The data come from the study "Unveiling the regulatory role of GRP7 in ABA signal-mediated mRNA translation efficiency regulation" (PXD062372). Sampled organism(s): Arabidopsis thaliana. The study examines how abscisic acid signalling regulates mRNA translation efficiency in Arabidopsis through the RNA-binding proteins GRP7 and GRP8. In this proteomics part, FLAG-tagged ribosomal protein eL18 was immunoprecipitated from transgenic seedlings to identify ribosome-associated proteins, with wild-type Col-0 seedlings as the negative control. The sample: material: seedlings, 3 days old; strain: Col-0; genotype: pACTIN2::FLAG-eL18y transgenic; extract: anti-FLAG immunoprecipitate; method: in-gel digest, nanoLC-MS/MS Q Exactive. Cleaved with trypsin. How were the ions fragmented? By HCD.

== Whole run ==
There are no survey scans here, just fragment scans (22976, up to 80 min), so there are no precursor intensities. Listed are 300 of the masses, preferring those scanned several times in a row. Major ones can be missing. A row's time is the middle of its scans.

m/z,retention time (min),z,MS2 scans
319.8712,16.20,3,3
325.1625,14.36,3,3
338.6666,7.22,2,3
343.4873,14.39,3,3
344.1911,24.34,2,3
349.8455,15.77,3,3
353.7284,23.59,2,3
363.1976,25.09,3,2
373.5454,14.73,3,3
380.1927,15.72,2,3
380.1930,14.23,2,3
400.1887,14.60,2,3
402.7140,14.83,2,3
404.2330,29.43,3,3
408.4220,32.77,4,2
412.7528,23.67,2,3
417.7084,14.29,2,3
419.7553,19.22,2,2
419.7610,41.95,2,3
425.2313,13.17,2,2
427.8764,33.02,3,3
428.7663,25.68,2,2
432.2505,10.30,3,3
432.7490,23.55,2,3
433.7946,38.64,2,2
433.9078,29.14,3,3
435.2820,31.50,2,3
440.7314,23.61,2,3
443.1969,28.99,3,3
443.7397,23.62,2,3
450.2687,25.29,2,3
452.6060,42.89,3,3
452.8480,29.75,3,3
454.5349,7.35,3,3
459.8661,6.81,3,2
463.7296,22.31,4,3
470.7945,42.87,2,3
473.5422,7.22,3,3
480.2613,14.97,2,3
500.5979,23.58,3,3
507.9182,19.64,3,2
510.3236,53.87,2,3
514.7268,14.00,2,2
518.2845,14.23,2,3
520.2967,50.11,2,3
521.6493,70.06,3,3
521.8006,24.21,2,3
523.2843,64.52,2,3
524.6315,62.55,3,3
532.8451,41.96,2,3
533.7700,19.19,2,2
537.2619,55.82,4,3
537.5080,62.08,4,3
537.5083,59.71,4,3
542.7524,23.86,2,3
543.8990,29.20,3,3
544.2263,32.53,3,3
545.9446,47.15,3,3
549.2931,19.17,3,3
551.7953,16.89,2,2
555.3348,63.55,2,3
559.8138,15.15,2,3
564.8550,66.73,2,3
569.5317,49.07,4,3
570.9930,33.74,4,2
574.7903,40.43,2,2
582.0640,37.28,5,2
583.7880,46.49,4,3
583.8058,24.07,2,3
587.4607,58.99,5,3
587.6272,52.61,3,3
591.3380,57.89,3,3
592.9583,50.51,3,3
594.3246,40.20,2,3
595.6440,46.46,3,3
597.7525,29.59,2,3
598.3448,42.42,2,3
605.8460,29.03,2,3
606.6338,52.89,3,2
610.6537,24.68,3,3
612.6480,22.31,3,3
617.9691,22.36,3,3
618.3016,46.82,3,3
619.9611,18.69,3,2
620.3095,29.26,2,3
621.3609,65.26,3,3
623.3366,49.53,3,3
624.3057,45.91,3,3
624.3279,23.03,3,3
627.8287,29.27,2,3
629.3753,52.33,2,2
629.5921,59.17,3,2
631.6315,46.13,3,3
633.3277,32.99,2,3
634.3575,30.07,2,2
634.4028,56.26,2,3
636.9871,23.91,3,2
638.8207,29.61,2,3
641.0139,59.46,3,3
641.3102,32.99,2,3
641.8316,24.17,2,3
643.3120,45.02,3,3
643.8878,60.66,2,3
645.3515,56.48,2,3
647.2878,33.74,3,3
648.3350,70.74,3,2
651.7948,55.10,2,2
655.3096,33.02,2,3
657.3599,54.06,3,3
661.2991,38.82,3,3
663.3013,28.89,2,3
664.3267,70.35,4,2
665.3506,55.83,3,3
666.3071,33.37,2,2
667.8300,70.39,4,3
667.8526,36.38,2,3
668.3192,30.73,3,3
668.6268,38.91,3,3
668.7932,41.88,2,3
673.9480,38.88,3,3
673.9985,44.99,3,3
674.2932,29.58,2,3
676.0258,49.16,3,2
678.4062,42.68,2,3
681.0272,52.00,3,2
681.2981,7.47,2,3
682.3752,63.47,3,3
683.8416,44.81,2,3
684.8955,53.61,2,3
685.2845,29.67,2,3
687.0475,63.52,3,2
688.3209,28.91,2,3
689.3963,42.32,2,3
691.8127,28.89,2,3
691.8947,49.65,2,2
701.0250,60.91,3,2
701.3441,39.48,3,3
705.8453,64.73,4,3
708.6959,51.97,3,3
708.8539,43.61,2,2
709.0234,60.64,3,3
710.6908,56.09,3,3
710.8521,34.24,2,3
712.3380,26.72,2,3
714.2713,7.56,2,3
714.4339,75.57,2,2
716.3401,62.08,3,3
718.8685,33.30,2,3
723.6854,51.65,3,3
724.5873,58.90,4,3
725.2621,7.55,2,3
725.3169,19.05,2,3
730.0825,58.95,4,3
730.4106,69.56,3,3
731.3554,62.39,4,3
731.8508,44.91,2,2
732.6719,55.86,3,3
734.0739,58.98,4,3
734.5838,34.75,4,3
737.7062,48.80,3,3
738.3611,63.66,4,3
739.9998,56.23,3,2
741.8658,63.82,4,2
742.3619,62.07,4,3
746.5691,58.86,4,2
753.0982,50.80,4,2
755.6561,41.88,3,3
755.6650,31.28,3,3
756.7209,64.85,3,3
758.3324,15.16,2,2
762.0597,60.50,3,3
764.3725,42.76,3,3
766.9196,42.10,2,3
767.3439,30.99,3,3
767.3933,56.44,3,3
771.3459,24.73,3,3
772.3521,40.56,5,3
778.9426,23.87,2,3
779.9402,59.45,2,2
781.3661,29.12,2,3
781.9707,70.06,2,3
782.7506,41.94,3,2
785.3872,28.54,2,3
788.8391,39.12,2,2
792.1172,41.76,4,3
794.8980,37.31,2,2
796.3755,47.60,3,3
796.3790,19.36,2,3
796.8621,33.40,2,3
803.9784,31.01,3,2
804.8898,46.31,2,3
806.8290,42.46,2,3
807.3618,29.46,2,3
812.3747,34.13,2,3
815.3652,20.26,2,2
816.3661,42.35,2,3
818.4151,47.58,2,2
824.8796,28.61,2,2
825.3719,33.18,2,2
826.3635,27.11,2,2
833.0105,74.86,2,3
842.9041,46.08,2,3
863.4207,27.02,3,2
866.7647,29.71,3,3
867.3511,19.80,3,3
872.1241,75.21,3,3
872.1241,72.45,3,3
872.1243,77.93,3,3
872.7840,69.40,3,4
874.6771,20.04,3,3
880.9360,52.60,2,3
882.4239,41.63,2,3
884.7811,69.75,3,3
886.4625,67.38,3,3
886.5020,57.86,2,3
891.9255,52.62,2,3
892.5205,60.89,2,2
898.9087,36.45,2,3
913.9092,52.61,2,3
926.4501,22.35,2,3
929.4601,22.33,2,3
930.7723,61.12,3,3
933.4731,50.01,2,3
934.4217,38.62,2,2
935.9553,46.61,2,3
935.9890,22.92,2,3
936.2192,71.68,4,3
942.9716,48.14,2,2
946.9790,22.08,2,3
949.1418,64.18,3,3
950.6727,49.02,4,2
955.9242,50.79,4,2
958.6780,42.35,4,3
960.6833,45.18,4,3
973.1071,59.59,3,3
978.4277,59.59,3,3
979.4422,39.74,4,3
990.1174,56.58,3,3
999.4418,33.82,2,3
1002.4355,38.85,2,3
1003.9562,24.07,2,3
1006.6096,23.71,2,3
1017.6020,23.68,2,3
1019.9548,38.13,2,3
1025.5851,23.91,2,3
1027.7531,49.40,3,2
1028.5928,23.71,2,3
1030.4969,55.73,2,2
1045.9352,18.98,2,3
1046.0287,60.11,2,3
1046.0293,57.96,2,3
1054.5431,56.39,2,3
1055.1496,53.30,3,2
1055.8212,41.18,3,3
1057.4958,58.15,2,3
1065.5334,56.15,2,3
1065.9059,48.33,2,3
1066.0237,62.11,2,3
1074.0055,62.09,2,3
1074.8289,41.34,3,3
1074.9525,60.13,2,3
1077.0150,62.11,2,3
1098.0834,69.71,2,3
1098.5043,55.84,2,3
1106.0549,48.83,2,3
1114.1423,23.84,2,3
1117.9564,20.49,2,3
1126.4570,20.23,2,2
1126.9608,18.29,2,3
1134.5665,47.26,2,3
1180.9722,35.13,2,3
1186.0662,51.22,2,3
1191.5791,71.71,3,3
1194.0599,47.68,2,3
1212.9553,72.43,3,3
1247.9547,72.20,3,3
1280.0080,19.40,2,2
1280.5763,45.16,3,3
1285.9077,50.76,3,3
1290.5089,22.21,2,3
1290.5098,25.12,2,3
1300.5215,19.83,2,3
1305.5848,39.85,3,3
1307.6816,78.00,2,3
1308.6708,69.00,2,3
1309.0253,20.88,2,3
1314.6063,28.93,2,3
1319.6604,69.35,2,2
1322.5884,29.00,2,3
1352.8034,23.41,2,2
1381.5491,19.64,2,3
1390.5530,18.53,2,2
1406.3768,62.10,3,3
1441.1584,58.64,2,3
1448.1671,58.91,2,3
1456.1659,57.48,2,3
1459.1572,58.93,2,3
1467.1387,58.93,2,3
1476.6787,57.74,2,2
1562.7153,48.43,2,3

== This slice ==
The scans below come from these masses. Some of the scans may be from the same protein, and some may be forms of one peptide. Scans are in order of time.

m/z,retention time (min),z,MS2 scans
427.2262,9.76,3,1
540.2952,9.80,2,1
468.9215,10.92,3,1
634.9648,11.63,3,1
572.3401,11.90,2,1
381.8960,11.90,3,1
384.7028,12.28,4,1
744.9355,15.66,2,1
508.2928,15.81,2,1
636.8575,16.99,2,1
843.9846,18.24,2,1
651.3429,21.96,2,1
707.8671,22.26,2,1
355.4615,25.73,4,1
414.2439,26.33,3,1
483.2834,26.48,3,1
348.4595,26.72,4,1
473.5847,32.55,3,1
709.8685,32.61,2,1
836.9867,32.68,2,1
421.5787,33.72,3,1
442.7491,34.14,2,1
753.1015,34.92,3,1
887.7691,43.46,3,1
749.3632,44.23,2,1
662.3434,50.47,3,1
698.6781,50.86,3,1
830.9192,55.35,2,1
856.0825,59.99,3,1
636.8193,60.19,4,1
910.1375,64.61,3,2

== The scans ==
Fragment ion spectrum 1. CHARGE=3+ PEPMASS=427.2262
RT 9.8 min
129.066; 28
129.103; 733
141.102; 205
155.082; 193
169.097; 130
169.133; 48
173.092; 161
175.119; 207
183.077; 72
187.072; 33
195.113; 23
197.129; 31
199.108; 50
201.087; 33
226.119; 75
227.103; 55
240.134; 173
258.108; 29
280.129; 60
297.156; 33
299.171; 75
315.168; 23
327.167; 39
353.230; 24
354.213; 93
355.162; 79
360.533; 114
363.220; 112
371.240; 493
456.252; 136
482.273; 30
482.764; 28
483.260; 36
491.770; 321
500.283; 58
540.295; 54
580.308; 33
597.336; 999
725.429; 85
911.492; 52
Shortlist:
  EAPAGEKPEPVR [0.99]
Peak assignments: 175.119 = y1; 371.240 = y3; 500.283 = y4; 597.336 = y5; 299.171 = y5++; 725.429 = y6; 363.220 = y6++; 911.492 = y8; 456.252 = y8++; 491.770 = y9++; 540.295 = y10++; 360.533 = y10+++; 201.087 = b2; 353.230 = y3-H2O; 354.213 = y3-NH3; 482.273 = y4-H2O; 483.260 = y4-NH3; 580.308 = y5-NH3; 482.764 = y9-H2O++; 183.077 = b2-H2O; 280.129 = b3-H2O; 173.092 = a2; 129.066 = int(AG); 141.102 = int(AP-CO); 169.097 = int(AP); 169.133 = int(PV-CO); 187.072 = int(GE); 197.129 = int(PV); 199.108 = int(PE-CO); 226.119 = int(PAG); 227.103 = int(PE); 240.134 = int(APA); 258.108 = int(AGE); 297.156 = int(APAG); 315.168 = int(GEK); 355.162 = int(PAGE)

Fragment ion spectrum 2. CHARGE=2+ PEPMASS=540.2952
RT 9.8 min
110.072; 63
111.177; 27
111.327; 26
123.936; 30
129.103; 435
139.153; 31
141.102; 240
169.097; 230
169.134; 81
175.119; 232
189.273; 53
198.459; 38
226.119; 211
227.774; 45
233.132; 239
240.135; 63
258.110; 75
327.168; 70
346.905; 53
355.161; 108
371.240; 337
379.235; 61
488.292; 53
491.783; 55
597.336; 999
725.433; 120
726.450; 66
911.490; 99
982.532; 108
Relative to scan 1, this peptide measures about 200.08 Da lighter. The peaks in common include that scan's y1, y3, y5, y6 and y8.
Shortlist:
  PAGEKPEPVR [0.99]
Peak assignments: 175.119 = y1; 371.240 = y3; 597.336 = y5; 725.433 = y6; 911.490 = y8; 982.532 = y9; 169.097 = b2; 226.119 = b3; 355.161 = b4; 141.102 = a2; 327.168 = a4; 258.110 = int(AGE)

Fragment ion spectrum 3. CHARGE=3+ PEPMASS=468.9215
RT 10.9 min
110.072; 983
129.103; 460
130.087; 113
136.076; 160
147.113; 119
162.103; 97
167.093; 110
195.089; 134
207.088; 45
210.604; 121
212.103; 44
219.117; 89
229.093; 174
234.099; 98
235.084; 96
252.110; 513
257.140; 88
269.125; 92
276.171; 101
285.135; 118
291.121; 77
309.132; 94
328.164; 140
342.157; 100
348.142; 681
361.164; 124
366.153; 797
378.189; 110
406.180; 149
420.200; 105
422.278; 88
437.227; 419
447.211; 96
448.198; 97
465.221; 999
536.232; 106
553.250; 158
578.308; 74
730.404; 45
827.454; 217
Shortlist:
  HNNVIPNGHFKK [0.99]
Peak assignments: 147.113 = y1; 422.278 = y3; 730.404 = y6; 827.454 = y7; 252.110 = b2; 366.153 = b3; 465.221 = b4; 578.308 = b5; 129.103 = y1-H2O; 130.087 = y1-NH3; 234.099 = b2-H2O; 235.084 = b2-NH3; 348.142 = b3-H2O; 447.211 = b4-H2O; 448.198 = b4-NH3; 437.227 = a4; 167.093 = int(GH-CO); 195.089 = int(GH); 212.103 = int(PN); 229.093 = int(NN); 257.140 = int(HF-CO); 269.125 = int(PNG); 276.171 = int(FK); 285.135 = int(HF); 309.132 = int(NGH); 328.164 = int(NNV); 342.157 = int(GHF); 553.250 = int(PNGHF); 110.072 = imm(H)

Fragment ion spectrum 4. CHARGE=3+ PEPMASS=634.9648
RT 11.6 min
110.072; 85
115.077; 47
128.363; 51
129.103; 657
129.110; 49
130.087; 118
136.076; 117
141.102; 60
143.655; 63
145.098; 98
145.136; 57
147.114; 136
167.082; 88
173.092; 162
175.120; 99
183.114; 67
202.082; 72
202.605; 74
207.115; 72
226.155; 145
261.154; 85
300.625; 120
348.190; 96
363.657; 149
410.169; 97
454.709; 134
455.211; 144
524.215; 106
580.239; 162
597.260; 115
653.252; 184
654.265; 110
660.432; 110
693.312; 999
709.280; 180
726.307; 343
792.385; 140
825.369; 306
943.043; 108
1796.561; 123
Shortlist: no peptide assigned

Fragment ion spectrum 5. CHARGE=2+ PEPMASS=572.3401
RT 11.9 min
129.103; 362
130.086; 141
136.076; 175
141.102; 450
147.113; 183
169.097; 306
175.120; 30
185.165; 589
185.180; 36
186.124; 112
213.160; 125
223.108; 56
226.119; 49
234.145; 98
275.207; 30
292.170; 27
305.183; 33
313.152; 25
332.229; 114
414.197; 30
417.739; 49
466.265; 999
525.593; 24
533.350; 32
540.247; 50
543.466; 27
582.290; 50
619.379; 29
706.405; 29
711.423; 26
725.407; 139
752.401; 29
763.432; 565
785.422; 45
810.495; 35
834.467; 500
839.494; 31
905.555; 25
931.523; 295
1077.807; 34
Shortlist:
  VIPAGSSSIGKK [0.99]
Peak assignments: 147.113 = y1; 275.207 = y2; 332.229 = y3; 619.379 = y6; 706.405 = y7; 763.432 = y8; 834.467 = y9; 417.739 = y9++; 931.523 = y10; 466.265 = y10++; 213.160 = b2; 129.103 = y1-H2O; 130.086 = y1-NH3; 185.165 = a2; 141.102 = int(PA-CO); 169.097 = int(PA); 186.124 = int(GK); 226.119 = int(PAG); 313.152 = int(PAGS)

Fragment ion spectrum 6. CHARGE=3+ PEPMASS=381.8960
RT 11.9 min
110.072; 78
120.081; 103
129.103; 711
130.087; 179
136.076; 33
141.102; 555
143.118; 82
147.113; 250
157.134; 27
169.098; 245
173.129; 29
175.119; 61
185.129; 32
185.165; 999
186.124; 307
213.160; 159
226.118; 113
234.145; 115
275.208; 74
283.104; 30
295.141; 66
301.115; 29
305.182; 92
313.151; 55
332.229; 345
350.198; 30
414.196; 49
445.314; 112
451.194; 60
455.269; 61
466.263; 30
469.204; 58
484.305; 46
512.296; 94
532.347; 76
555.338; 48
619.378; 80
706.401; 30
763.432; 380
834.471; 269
Same neutral mass as scan 5, at another charge and at about the same time. The peaks in common include that scan's b2, y1, y2, y3, y6, y8, y9 and y10++.
Shortlist:
  VIPAGSSSIGKK [0.99]
Peak assignments: 147.113 = y1; 275.208 = y2; 332.229 = y3; 445.314 = y4; 532.347 = y5; 619.378 = y6; 763.432 = y8; 834.471 = y9; 466.263 = y10++; 213.160 = b2; 129.103 = y1-H2O; 130.087 = y1-NH3; 185.165 = a2; 141.102 = int(PA-CO); 169.098 = int(PA); 186.124 = int(GK); 226.118 = int(PAG); 313.151 = int(PAGS)

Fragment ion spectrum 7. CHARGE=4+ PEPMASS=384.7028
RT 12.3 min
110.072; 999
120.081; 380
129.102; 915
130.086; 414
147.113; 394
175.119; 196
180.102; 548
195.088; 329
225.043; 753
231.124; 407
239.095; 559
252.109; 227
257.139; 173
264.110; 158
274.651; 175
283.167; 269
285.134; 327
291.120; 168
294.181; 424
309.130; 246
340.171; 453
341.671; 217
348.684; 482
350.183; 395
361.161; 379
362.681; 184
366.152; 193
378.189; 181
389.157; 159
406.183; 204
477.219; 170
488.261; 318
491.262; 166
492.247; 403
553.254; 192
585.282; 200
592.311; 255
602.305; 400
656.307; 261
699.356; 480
Shortlist:
  MKHNNVIPNGHFK [0.99]
Peak assignments: 147.113 = y1; 294.181 = y2; 488.261 = y4; 602.305 = y5; 699.356 = y6; 350.183 = y6++; 362.681 = b6++; 129.102 = y1-H2O; 130.086 = y1-NH3; 585.282 = y5-NH3; 341.671 = y6-NH3++; 309.130 = int(NGH); 366.152 = int(HNN); 406.183 = int(PNGH); 553.254 = int(PNGHF); 110.072 = imm(H); 120.081 = imm(F)

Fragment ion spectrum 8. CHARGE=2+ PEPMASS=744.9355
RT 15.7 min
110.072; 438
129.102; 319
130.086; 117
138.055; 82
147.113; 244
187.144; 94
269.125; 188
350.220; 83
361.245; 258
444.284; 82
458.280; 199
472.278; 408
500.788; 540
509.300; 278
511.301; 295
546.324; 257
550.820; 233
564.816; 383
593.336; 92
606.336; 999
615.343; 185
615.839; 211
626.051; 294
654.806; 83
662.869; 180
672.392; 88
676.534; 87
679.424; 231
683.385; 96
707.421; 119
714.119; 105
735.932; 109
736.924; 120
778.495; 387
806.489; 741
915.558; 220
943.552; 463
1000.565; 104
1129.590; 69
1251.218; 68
Shortlist:
  SGPLRPVVHGQTLK [0.99]
Peak assignments: 147.113 = y1; 361.245 = y3; 546.324 = y5; 683.385 = y6; 511.301 = b5; 707.421 = b7; 806.489 = b8; 943.552 = b9; 472.278 = b9++; 1000.565 = b10; 500.788 = b10++; 564.816 = b11++; 615.343 = b12++; 129.102 = y1-H2O; 130.086 = y1-NH3; 606.336 = b12-H2O++; 679.424 = a7; 778.495 = a8; 915.558 = a9; 735.932 = p-H2O++; 110.072 = imm(H)

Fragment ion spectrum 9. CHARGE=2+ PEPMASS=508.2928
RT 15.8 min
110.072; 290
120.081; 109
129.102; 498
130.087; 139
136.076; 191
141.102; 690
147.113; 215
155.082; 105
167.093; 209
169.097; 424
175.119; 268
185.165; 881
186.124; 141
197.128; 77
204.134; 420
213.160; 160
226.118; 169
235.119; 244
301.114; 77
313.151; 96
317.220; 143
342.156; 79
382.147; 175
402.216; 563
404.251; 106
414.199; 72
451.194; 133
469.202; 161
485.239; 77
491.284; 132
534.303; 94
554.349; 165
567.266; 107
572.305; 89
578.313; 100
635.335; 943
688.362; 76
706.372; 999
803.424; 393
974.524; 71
Compared with scan 5, this peptide measures about 128.09 Da lighter. Recurring here: that scan's b2 and y1. Moved by the same mass: that scan's y3 to 204.134 (y2 here), y6 to 491.284 (y5 here), y7 to 578.313 (y6 here), y8 to 635.335 (y7 here), y9 to 706.372 (y8 here).
Shortlist:
  VIPAGSSSIGK [0.99]
Peak assignments: 147.113 = y1; 204.134 = y2; 317.220 = y3; 404.251 = y4; 491.284 = y5; 578.313 = y6; 635.335 = y7; 706.372 = y8; 803.424 = y9; 402.216 = y9++; 213.160 = b2; 129.102 = y1-H2O; 130.087 = y1-NH3; 186.124 = y2-H2O; 688.362 = y8-H2O; 185.165 = a2; 141.102 = int(PA-CO); 169.097 = int(PA); 226.118 = int(PAG); 313.151 = int(PAGS)

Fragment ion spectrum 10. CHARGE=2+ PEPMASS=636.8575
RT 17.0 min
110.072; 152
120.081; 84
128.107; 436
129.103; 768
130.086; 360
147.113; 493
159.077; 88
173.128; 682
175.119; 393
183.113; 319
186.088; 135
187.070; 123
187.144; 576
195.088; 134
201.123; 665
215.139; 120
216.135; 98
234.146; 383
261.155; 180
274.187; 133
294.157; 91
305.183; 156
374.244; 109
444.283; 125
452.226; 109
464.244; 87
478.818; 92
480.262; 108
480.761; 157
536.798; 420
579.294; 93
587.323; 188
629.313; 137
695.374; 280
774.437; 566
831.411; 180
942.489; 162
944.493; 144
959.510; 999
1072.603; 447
Shortlist:
  VTIGQC(pam)RPLSK [0.75]
Peak assignments: 147.113 = y1; 234.146 = y2; 444.283 = y4; 774.437 = y6; 959.510 = y8; 480.262 = y8++; 1072.603 = y9; 536.798 = y9++; 587.323 = y10++; 201.123 = b2; 129.103 = y1-H2O; 130.086 = y1-NH3; 216.135 = y2-H2O; 942.489 = y8-NH3; 183.113 = b2-H2O; 173.128 = a2; 186.088 = int(GQ); 187.144 = int(TI-CO); 215.139 = int(TI)

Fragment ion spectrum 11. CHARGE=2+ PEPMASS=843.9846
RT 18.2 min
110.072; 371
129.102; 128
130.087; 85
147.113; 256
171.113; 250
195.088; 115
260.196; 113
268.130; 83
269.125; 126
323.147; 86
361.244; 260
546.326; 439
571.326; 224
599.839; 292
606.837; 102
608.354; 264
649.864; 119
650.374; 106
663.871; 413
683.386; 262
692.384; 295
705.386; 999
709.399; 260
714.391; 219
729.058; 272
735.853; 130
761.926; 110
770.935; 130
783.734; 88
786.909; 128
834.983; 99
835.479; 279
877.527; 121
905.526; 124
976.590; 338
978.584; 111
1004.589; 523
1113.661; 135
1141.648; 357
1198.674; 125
Compared with scan 8, the neutral mass is about 198.10 Da heavier. Recurring here: that scan's y1, y3, y5 and y6. Shifted by that mass, divided by the ion's charge: scan 8's b5 to 709.399 (b7 here), b7 to 905.526 (b9 here), b8 to 1004.589 (b10 here), b9 to 1141.648 (b11 here), b9++ to 571.326 (b11++ here).
Shortlist:
  PTSGPLRPVVHGQTLK [0.99]
Peak assignments: 147.113 = y1; 260.196 = y2; 361.244 = y3; 546.326 = y5; 683.386 = y6; 978.584 = y9; 709.399 = b7; 905.526 = b9; 1004.589 = b10; 1141.648 = b11; 571.326 = b11++; 1198.674 = b12; 599.839 = b12++; 663.871 = b13++; 714.391 = b14++; 770.935 = b15++; 129.102 = y1-H2O; 130.087 = y1-NH3; 268.130 = b3-H2O; 705.386 = b14-H2O++; 761.926 = b15-H2O++; 171.113 = a2; 877.527 = a9; 976.590 = a10; 1113.661 = a11; 834.983 = p-H2O++; 835.479 = p-NH3++; 195.088 = int(HG); 323.147 = int(HGQ); 110.072 = imm(H)

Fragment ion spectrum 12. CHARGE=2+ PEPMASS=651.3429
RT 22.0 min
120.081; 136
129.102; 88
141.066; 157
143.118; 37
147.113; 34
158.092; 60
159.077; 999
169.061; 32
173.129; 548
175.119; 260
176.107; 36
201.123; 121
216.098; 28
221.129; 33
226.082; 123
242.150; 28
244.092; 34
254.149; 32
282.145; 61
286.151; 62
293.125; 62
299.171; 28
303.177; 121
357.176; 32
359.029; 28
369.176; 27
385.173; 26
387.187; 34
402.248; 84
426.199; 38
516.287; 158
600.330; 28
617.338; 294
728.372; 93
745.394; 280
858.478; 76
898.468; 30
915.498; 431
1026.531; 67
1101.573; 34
Shortlist:
  SLE(cam)GLQTNVQR [0.80]
  (cam)-SLEGLQTNVQR [0.10]
Peak assignments, taking the likeliest candidate: 175.119 = y1; 303.177 = y2; 402.248 = y3; 516.287 = y4; 617.338 = y5; 745.394 = y6; 858.478 = y7; 915.498 = y8; 1101.573 = y9; 201.123 = b2; 387.187 = b3; 158.092 = y1-NH3; 286.151 = y2-NH3; 728.372 = y6-NH3; 898.468 = y8-NH3; 369.176 = b3-H2O; 426.199 = b4-H2O; 173.129 = a2; 216.098 = int(TN); 226.082 = int(E(cam)G-H2O); 242.150 = int(LQ); 244.092 = int(E(cam)G); 299.171 = int(GLQ); 357.176 = int(LE(cam)G)

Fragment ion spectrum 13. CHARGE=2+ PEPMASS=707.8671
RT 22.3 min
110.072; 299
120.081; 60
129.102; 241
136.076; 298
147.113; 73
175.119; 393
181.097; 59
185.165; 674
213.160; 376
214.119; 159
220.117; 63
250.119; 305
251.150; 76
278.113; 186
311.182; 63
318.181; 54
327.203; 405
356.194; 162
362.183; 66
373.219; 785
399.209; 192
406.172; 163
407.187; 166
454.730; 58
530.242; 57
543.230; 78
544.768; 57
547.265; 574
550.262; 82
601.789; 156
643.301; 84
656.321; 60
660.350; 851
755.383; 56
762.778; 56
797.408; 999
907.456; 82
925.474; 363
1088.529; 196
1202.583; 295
Shortlist:
  VINYQHVM(cam)PTR [0.75]
Peak assignments: 175.119 = y1; 373.219 = y3; 660.350 = y5; 797.408 = y6; 399.209 = y6++; 925.474 = y7; 1088.529 = y8; 544.768 = y8++; 1202.583 = y9; 601.789 = y9++; 213.160 = b2; 327.203 = b3; 755.383 = b6; 356.194 = y3-NH3; 907.456 = y7-H2O; 185.165 = a2; 250.119 = int(NY-CO); 278.113 = int(NY); 406.172 = int(NYQ); 543.230 = int(NYQH); 110.072 = imm(H); 136.076 = imm(Y)

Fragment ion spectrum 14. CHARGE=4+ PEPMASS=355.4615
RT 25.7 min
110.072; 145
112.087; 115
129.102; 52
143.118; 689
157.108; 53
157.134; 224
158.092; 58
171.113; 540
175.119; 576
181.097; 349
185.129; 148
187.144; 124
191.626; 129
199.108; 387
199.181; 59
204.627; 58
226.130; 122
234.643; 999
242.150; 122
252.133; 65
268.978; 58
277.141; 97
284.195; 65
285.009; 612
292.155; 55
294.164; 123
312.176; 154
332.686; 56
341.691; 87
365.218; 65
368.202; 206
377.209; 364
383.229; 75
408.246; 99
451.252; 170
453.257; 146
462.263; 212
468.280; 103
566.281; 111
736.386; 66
Shortlist:
  LAPTIGIAVDHRR [0.99]
Peak assignments: 175.119 = y1; 468.280 = y3; 234.643 = y3++; 292.155 = y4++; 341.691 = y5++; 377.209 = y6++; 462.263 = y8++; 185.129 = b2; 383.229 = b4; 157.108 = y1-H2O; 158.092 = y1-NH3; 451.252 = y3-NH3; 226.130 = y3-NH3++; 566.281 = y4-NH3; 332.686 = y5-H2O++; 736.386 = y6-NH3; 368.202 = y6-H2O++; 453.257 = y8-H2O++; 365.218 = b4-H2O; 157.134 = a2; 143.118 = int(IG-CO); 171.113 = int(IG); 181.097 = int(PT-H2O); 199.108 = int(PT); 242.150 = int(GIA); 284.195 = int(IGI); 110.072 = imm(H); 112.087 = imm(R-NH3)

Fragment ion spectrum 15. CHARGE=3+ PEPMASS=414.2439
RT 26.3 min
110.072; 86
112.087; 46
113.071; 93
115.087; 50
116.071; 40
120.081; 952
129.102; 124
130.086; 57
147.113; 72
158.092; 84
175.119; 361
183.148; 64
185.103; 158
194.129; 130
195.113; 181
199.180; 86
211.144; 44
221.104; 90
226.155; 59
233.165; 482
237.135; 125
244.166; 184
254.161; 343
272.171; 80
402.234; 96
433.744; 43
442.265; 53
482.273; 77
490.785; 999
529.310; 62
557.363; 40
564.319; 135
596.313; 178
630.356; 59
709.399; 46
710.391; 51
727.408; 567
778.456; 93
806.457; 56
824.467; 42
Shortlist:
  IFPRPTSGPLR [0.99]
Peak assignments: 175.119 = y1; 529.310 = y5; 630.356 = y6; 727.408 = y7; 490.785 = y9++; 564.319 = y10++; 158.092 = y1-NH3; 709.399 = y7-H2O; 433.744 = y8-NH3++; 482.273 = y9-NH3++; 233.165 = a2; 183.148 = int(PL-CO); 211.144 = int(PL); 254.161 = int(PR); 596.313 = int(PRPTSG); 112.087 = imm(R-NH3); 120.081 = imm(F)

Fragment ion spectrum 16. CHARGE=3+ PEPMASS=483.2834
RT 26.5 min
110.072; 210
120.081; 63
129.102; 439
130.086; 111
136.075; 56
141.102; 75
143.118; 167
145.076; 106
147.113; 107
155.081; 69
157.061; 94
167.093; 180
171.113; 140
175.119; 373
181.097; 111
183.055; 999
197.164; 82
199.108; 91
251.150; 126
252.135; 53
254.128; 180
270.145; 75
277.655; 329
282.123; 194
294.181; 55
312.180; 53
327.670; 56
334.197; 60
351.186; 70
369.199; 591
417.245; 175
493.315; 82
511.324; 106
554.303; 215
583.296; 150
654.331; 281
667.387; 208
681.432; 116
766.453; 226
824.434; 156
Shortlist:
  KLAPTIGIAVDH(cam)R [0.75]
Peak assignments: 175.119 = y1; 369.199 = y2; 583.296 = y4; 654.331 = y5; 327.670 = y5++; 824.434 = y7; 511.324 = b5; 681.432 = b7; 351.186 = y2-H2O; 493.315 = b5-H2O; 252.135 = int(APT-H2O); 270.145 = int(APT); 110.072 = imm(H)

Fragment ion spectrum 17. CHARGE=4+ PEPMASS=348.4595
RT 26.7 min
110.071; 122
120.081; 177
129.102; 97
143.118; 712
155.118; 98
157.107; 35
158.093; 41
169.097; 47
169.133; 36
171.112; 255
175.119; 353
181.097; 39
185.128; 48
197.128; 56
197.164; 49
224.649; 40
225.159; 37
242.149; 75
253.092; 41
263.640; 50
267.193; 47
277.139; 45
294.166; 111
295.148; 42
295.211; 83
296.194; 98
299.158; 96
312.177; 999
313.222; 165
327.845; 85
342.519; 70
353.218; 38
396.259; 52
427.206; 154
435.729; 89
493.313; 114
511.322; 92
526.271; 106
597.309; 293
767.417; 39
Shortlist:
  KLAPTIGIAVDHR [0.99]
Peak assignments: 175.119 = y1; 312.177 = y2; 427.206 = y3; 526.271 = y4; 263.640 = y4++; 597.309 = y5; 299.158 = y5++; 767.417 = y7; 313.222 = b3; 511.322 = b5; 157.107 = y1-H2O; 158.093 = y1-NH3; 294.166 = y2-H2O; 295.148 = y2-NH3; 225.159 = b2-NH3; 295.211 = b3-H2O; 296.194 = b3-NH3; 197.128 = b4-NH3++; 493.313 = b5-H2O; 143.118 = int(IG-CO); 169.097 = int(AP); 171.112 = int(IG); 185.128 = int(LA); 242.149 = int(GIA); 253.092 = int(DH); 110.071 = imm(H)

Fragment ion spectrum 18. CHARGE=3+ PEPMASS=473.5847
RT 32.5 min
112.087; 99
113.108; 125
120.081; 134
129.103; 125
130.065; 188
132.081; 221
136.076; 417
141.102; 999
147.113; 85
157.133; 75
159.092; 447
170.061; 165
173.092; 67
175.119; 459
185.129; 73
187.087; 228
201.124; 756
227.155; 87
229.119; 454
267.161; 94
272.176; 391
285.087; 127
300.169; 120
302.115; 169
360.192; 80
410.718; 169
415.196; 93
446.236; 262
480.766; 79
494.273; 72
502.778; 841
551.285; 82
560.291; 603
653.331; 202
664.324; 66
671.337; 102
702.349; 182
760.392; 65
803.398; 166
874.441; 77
Shortlist:
  LWDLATGETTRR [0.99]
Peak assignments: 175.119 = y1; 267.161 = y4++; 360.192 = y6++; 410.718 = y7++; 446.236 = y8++; 502.778 = y9++; 560.291 = y10++; 653.331 = y11++; 300.169 = b2; 415.196 = b3; 702.349 = y6-NH3; 803.398 = y7-NH3; 874.441 = y8-NH3; 551.285 = y10-H2O++; 272.176 = a2; 157.133 = int(LA-CO); 173.092 = int(AT); 185.129 = int(LA); 201.124 = int(DL-CO); 229.119 = int(DL); 302.115 = int(WD); 112.087 = imm(R-NH3); 159.092 = imm(W)

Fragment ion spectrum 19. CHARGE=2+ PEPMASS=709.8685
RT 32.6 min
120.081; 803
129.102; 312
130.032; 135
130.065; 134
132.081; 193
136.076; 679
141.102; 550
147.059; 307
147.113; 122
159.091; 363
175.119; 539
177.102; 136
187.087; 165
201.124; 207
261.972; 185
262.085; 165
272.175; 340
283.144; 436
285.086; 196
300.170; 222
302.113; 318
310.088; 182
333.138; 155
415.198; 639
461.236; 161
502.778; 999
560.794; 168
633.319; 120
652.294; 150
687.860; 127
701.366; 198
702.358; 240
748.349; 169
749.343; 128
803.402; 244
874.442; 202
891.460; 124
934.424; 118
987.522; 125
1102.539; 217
Same neutral mass as scan 18, in a different charge state and at about the same time. Recurring here: that scan's b2, b3, y1 and y9++.
Shortlist:
  LWDLATGETTRR [0.90]
Peak assignments: 175.119 = y1; 891.460 = y8; 502.778 = y9++; 300.170 = b2; 415.198 = b3; 702.358 = y6-NH3; 803.402 = y7-NH3; 874.442 = y8-NH3; 987.522 = y9-NH3; 1102.539 = y10-NH3; 272.175 = a2; 701.366 = p-NH3++; 302.113 = int(WD); 159.091 = imm(W)

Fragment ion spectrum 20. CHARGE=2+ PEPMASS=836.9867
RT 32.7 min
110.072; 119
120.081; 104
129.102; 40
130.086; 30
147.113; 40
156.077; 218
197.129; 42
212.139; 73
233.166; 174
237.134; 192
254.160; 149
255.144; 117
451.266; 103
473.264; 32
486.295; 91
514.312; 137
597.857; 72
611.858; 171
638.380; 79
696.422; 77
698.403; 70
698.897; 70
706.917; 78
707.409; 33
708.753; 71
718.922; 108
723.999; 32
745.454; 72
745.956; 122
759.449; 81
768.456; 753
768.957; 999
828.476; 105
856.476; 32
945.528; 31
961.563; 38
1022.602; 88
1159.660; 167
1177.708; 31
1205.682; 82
Relative to scan 15, this peptide measures about 432.25 Da heavier. Shifted by that mass, divided by the ion's charge: scan 15's y5 to 961.563 (y9 here), y7 to 1159.660 (y11 here), y9++ to 706.917 (y13++ here).
Shortlist:
  IFPRPTSGPLRPVVH [0.99]
Peak assignments: 156.077 = y1; 255.144 = y2; 451.266 = y4; 961.563 = y9; 1159.660 = y11; 706.917 = y13++; 514.312 = b4; 856.476 = b8; 611.858 = b11++; 759.449 = b14++; 237.134 = y2-H2O; 698.403 = y13-NH3++; 1205.682 = b11-NH3; 233.166 = a2; 828.476 = p-NH3++; 110.072 = imm(H); 120.081 = imm(F)

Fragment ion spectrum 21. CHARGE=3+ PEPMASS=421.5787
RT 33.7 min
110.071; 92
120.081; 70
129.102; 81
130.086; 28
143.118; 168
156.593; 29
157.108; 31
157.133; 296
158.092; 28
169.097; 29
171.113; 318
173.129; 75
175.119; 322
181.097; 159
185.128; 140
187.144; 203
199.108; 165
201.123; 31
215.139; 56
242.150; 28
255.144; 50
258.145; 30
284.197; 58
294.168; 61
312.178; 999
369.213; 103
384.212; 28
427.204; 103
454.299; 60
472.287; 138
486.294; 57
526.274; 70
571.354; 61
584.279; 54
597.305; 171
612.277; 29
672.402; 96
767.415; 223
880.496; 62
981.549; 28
Compared with scan 17, this peptide measures about 128.09 Da lighter. The peaks in common include that scan's y1, y2, y3, y4, y5 and y7. Moved by the same mass: that scan's b3 to 185.128 (b2 here).
Shortlist:
  LAPTIGIAVDHR [0.99]
Peak assignments: 175.119 = y1; 312.178 = y2; 156.593 = y2++; 427.204 = y3; 526.274 = y4; 597.305 = y5; 767.415 = y7; 384.212 = y7++; 880.496 = y8; 981.549 = y9; 185.128 = b2; 157.108 = y1-H2O; 158.092 = y1-NH3; 294.168 = y2-H2O; 157.133 = a2; 143.118 = int(IG-CO); 169.097 = int(AP); 171.113 = int(IG); 181.097 = int(PT-H2O); 187.144 = int(TI-CO); 199.108 = int(PT); 215.139 = int(TI); 242.150 = int(GIA); 284.197 = int(IGI); 369.213 = int(PTIG); 110.071 = imm(H)

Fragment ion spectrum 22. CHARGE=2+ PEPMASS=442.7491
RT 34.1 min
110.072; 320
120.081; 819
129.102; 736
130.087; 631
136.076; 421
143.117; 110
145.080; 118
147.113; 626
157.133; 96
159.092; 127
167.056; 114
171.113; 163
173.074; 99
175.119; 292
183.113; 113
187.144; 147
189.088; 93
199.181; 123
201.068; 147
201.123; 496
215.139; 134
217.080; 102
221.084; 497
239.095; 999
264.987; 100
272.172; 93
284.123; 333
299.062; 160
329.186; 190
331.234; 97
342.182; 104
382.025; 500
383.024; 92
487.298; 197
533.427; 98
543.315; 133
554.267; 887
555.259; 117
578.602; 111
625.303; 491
Shortlist:
  MPIDPIAK [0.30]
  GQRGPELK [0.05]
Peak assignments, taking the likeliest candidate: 147.113 = y1; 331.234 = y3; 543.315 = y5; 342.182 = b3; 554.267 = b5; 129.102 = y1-H2O; 130.087 = y1-NH3; 201.123 = y2-NH3

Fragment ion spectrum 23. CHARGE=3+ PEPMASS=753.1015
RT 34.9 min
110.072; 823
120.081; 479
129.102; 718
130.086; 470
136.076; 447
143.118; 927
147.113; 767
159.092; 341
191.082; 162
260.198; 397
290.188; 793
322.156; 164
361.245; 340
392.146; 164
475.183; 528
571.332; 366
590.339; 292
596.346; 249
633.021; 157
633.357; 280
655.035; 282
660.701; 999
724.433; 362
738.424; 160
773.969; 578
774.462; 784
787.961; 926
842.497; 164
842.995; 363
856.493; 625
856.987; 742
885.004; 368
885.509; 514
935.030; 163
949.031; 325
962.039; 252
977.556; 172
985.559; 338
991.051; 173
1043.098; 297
Shortlist:
  (cam)-IFPRPTSGPLRPVVHGQTLK [0.25]
Peak assignments: 147.113 = y1; 260.198 = y2; 361.245 = y3; 571.332 = b4; 738.424 = b13++; 787.961 = b14++; 856.493 = b15++; 885.004 = b16++; 949.031 = b17++; 129.102 = y1-H2O; 130.086 = y1-NH3; 991.051 = b18-NH3++; 143.118 = a1; 290.188 = a2; 110.072 = imm(H); 120.081 = imm(F); 856.987 = b15++ 13C; 885.509 = b16++ 13C

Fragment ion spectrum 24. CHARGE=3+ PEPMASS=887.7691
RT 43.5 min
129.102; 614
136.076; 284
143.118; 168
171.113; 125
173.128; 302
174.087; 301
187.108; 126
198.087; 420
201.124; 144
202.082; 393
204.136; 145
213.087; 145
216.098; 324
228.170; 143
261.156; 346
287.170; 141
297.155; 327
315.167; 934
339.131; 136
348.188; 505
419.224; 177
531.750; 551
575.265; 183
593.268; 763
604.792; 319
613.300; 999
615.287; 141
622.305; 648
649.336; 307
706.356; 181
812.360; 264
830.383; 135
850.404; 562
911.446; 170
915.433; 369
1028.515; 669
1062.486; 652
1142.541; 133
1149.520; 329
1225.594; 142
Shortlist:
  NSLVGHSGYLNTVAVSPDGSLC(pam)ASGGK [0.90]
Peak assignments: 204.136 = y2; 261.156 = y3; 348.188 = y4; 419.224 = y5; 593.268 = y6; 706.356 = y7; 850.404 = y9; 1062.486 = y11; 531.750 = y11++; 1149.520 = y12; 575.265 = y12++; 202.082 = b2; 315.167 = b3; 915.433 = b9; 1028.515 = b10; 622.305 = b12++; 129.102 = y1-H2O; 187.108 = y2-NH3; 297.155 = b3-H2O; 1225.594 = b12-H2O; 613.300 = b12-H2O++; 174.087 = a2; 287.170 = a3; 143.118 = int(VA-CO); 171.113 = int(VA); 173.128 = int(SL-CO); 198.087 = int(NT-H2O); 201.124 = int(SL); 213.087 = int(PD); 216.098 = int(NT); 136.076 = imm(Y)

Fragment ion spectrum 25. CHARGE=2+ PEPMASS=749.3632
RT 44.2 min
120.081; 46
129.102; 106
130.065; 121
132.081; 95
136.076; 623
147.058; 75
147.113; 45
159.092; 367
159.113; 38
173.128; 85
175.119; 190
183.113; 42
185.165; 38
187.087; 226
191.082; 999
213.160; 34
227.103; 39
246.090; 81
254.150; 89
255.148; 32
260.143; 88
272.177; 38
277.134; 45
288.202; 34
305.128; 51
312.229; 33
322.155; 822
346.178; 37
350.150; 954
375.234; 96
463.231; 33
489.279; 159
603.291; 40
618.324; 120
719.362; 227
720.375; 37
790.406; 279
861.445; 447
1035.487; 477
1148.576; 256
Shortlist:
  YWLC(pam)AATENSIR [0.90]
Peak assignments: 175.119 = y1; 288.202 = y2; 375.234 = y3; 489.279 = y4; 618.324 = y5; 719.362 = y6; 790.406 = y7; 861.445 = y8; 1035.487 = y9; 1148.576 = y10; 350.150 = b2; 463.231 = b3; 322.155 = a2; 246.090 = int(C(pam)A); 136.076 = imm(Y); 159.092 = imm(W)

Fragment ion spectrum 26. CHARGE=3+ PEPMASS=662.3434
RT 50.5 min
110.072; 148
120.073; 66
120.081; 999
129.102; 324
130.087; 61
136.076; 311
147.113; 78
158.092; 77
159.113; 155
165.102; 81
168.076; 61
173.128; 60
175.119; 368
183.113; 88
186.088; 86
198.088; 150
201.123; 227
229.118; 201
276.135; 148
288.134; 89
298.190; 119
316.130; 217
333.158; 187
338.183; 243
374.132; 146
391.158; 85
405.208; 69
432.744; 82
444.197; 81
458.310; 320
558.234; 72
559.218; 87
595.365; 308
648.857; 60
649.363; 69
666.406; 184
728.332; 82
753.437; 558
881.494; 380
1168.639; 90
Shortlist:
  QGFQDLGASSLQSAHGLLR [0.99]
Peak assignments: 175.119 = y1; 458.310 = y4; 595.365 = y5; 298.190 = y5++; 666.406 = y6; 753.437 = y7; 881.494 = y8; 1168.639 = y11; 648.857 = y13++; 186.088 = b2; 333.158 = b3; 432.744 = y8-NH3++; 168.076 = b2-H2O; 316.130 = b3-NH3; 558.234 = b5-H2O; 559.218 = b5-NH3; 728.332 = b7-H2O; 158.092 = a2; 173.128 = int(SL-CO); 183.113 = int(SL-H2O); 201.123 = int(SL); 229.118 = int(DL); 276.135 = int(FQ); 110.072 = imm(H); 120.081 = imm(F); 649.363 = y13++ 13C

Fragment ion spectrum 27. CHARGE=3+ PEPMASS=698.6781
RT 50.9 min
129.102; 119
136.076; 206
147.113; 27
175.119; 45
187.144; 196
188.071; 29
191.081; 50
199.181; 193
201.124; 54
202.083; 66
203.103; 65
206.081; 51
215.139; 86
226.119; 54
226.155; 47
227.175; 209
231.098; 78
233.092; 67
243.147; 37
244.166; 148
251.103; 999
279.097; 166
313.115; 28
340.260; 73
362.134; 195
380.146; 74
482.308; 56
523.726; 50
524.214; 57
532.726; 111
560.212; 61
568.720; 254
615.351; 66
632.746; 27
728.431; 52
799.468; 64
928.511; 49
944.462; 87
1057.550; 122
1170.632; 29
Shortlist:
  DYTLTESNIEEALENKPK [0.99]
Peak assignments: 147.113 = y1; 244.166 = y2; 615.351 = y5; 728.431 = y6; 799.468 = y7; 928.511 = y8; 1057.550 = y9; 1170.632 = y10; 279.097 = b2; 380.146 = b3; 129.102 = y1-H2O; 226.155 = y2-H2O; 362.134 = b3-H2O; 251.103 = a2; 187.144 = int(TL-CO); 202.083 = int(SN); 203.103 = int(TE-CO); 215.139 = int(TL); 231.098 = int(TE); 243.147 = int(NK); 136.076 = imm(Y)

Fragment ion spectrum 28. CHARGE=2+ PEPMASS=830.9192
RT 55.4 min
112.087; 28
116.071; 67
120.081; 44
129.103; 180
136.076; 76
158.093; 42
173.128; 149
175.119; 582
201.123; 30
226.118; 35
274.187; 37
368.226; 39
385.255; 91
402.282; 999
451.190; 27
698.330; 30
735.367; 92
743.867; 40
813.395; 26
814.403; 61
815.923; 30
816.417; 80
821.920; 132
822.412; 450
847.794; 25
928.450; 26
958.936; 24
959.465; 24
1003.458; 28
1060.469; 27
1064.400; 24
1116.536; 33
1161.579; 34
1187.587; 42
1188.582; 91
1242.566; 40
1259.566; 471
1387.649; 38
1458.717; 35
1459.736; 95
Shortlist: none found

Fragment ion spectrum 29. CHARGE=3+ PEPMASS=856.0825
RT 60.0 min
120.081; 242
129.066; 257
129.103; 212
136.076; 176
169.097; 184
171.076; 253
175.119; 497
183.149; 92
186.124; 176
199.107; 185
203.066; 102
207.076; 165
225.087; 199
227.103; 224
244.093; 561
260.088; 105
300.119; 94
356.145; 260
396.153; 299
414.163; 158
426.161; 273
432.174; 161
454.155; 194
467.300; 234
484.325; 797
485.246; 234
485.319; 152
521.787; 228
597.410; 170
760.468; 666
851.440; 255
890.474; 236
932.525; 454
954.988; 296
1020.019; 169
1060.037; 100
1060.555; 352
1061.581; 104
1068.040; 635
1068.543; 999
Shortlist:
  AGDSTPEELANATQVQGDYLPIVR plus a sodium ion in place of a proton (+21.982 Da), site not determined [0.40]
Peak assignments: 175.119 = y1; 484.325 = y4; 597.410 = y5; 760.468 = y6; 890.474 = y16++; 954.988 = y17++; 1068.040 = y19++; 129.066 = b2; 244.093 = b3; 432.174 = b5; 467.300 = y4-NH3; 414.163 = b5-H2O; 199.107 = int(TP); 203.066 = int(DS); 227.103 = int(PE); 260.088 = int(GDS); 356.145 = int(PEE); 136.076 = imm(Y); 1068.543 = y19++ 13C

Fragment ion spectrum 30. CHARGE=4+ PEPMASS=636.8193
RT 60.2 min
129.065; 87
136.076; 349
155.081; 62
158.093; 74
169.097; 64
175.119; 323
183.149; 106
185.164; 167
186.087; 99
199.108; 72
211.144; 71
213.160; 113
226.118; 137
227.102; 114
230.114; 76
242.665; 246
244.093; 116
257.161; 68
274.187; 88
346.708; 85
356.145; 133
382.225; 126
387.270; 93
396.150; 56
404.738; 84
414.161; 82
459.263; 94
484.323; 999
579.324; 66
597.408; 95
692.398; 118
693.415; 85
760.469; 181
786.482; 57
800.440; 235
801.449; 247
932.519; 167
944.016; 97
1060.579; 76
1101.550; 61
Shortlist:
  AGDSTPEELANATQVQGDYLPIVR [0.90]
Peak assignments: 175.119 = y1; 274.187 = y2; 387.270 = y3; 484.323 = y4; 242.665 = y4++; 597.408 = y5; 760.469 = y6; 932.519 = y8; 1060.579 = y9; 129.065 = b2; 244.093 = b3; 158.093 = y1-NH3; 257.161 = y2-NH3; 414.161 = b5-H2O; 183.149 = int(LP-CO); 185.164 = int(IV-CO); 186.087 = int(AN); 199.108 = int(TP); 211.144 = int(LP); 213.160 = int(IV); 227.102 = int(PE); 230.114 = int(TQ); 356.145 = int(PEE); 136.076 = imm(Y)

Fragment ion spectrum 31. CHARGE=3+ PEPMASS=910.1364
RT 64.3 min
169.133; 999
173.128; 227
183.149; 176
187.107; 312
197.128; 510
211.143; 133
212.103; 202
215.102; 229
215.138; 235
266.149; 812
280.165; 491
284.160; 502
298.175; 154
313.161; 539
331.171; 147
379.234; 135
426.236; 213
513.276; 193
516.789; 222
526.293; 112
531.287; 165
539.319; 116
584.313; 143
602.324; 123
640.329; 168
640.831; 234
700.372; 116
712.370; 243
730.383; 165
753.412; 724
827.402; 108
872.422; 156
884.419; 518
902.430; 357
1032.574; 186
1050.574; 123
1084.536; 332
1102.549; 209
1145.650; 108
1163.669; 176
Shortlist: no reliable match

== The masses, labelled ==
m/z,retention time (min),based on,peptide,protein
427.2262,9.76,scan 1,EAPAGEKPEPVR,RPS15D
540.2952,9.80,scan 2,PAGEKPEPVR,RPS15D
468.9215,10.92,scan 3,HNNVIPNGHFKK,RPL13B (or a close relative)
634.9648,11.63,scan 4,no label,-
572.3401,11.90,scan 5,VIPAGSSSIGKK,RPS11B
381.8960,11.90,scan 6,VIPAGSSSIGKK,RPS11B
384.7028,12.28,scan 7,MKHNNVIPNGHFK,RPL13B (or a close relative)
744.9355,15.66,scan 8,SGPLRPVVHGQTLK,RPL13B (or a close relative)
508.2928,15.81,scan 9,VIPAGSSSIGK,RPS11B
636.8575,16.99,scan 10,VTIGQC(pam)RPLSK (uncertain),"RPS11B, if the peptide is right"
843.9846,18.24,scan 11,PTSGPLRPVVHGQTLK,RPL13B (or a close relative)
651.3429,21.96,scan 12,SLE(cam)GLQTNVQR (site uncertain),RPL13B
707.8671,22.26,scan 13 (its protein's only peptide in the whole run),VINYQHVM(cam)PTR (uncertain),"RPL27A, if the peptide is right (rests on one peptide)"
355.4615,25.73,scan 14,LAPTIGIAVDHRR,RPL13B
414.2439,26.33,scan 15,IFPRPTSGPLR,RPL13B (or a close relative)
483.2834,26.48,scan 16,KLAPTIGIAVDH(cam)R (uncertain),"RPL13B, if the peptide is right"
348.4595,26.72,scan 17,KLAPTIGIAVDHR,RPL13B
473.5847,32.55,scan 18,LWDLATGETTRR,RACK1C
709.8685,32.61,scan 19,LWDLATGETTRR,RACK1C
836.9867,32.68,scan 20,IFPRPTSGPLRPVVH,RPL13B (or a close relative)
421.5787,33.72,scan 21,LAPTIGIAVDHR,RPL13B
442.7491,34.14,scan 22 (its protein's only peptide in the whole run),MPIDPIAK (only a guess),"PCMP-E49, if the peptide is right (rests on one peptide)"
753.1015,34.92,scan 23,(cam)-IFPRPTSGPLRPVVHGQTLK (only a guess),"RPL13B (or a close relative), if the peptide is right"
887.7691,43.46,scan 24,NSLVGHSGYLNTVAVSPDGSLC(pam)ASGGK,RACK1C
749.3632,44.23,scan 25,YWLC(pam)AATENSIR,RACK1C (or a close relative)
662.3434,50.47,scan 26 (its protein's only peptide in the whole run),QGFQDLGASSLQSAHGLLR,IMPDH (rests on one peptide)
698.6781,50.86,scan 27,DYTLTESNIEEALENKPK,Uncharacterized protein (A0A178W2B7)
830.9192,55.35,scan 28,no label,-
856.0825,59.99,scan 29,AGDSTPEELANATQVQGDYLPIVR with a sodium ion in place of a proton (+21.982 Da) (unlocalised) (only a guess),"RPL13B, if the peptide is right"
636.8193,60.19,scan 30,AGDSTPEELANATQVQGDYLPIVR,RPL13B
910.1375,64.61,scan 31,no label,-

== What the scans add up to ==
- Scans 1 and 2: 2 peptides of Small ribosomal subunit protein uS19x (RPS15D, Q9FY64). These scans cover residues 73-84 of its 152 residues.
- Scans 3, 7, 8, 11, 12, 14, 15, 17, 20, 21 and 30: 11 peptides of Large ribosomal subunit protein eL13z (RPL13B, P41127). These scans cover residues 1-14, 44-63, 87-100, 104-114 and 134-157 of its 206 residues. 6 of the peptides could also come from a close relative. Scans 16, 23 and 29 may belong here too.
- Scans 5, 6 and 9: 2 peptides of Small ribosomal subunit protein uS17y (RPS11B, O65569). These scans cover residues 143-154 of its 159 residues. Scan 10 may belong here too.
- Scans 18, 19, 24 and 25: 3 peptides of Small ribosomal subunit protein RACK1x (RACK1C, Q9LV28). These scans cover residues 89-100, 187-213 and 247-258 of its 326 residues. 1 of the peptides could also come from a close relative.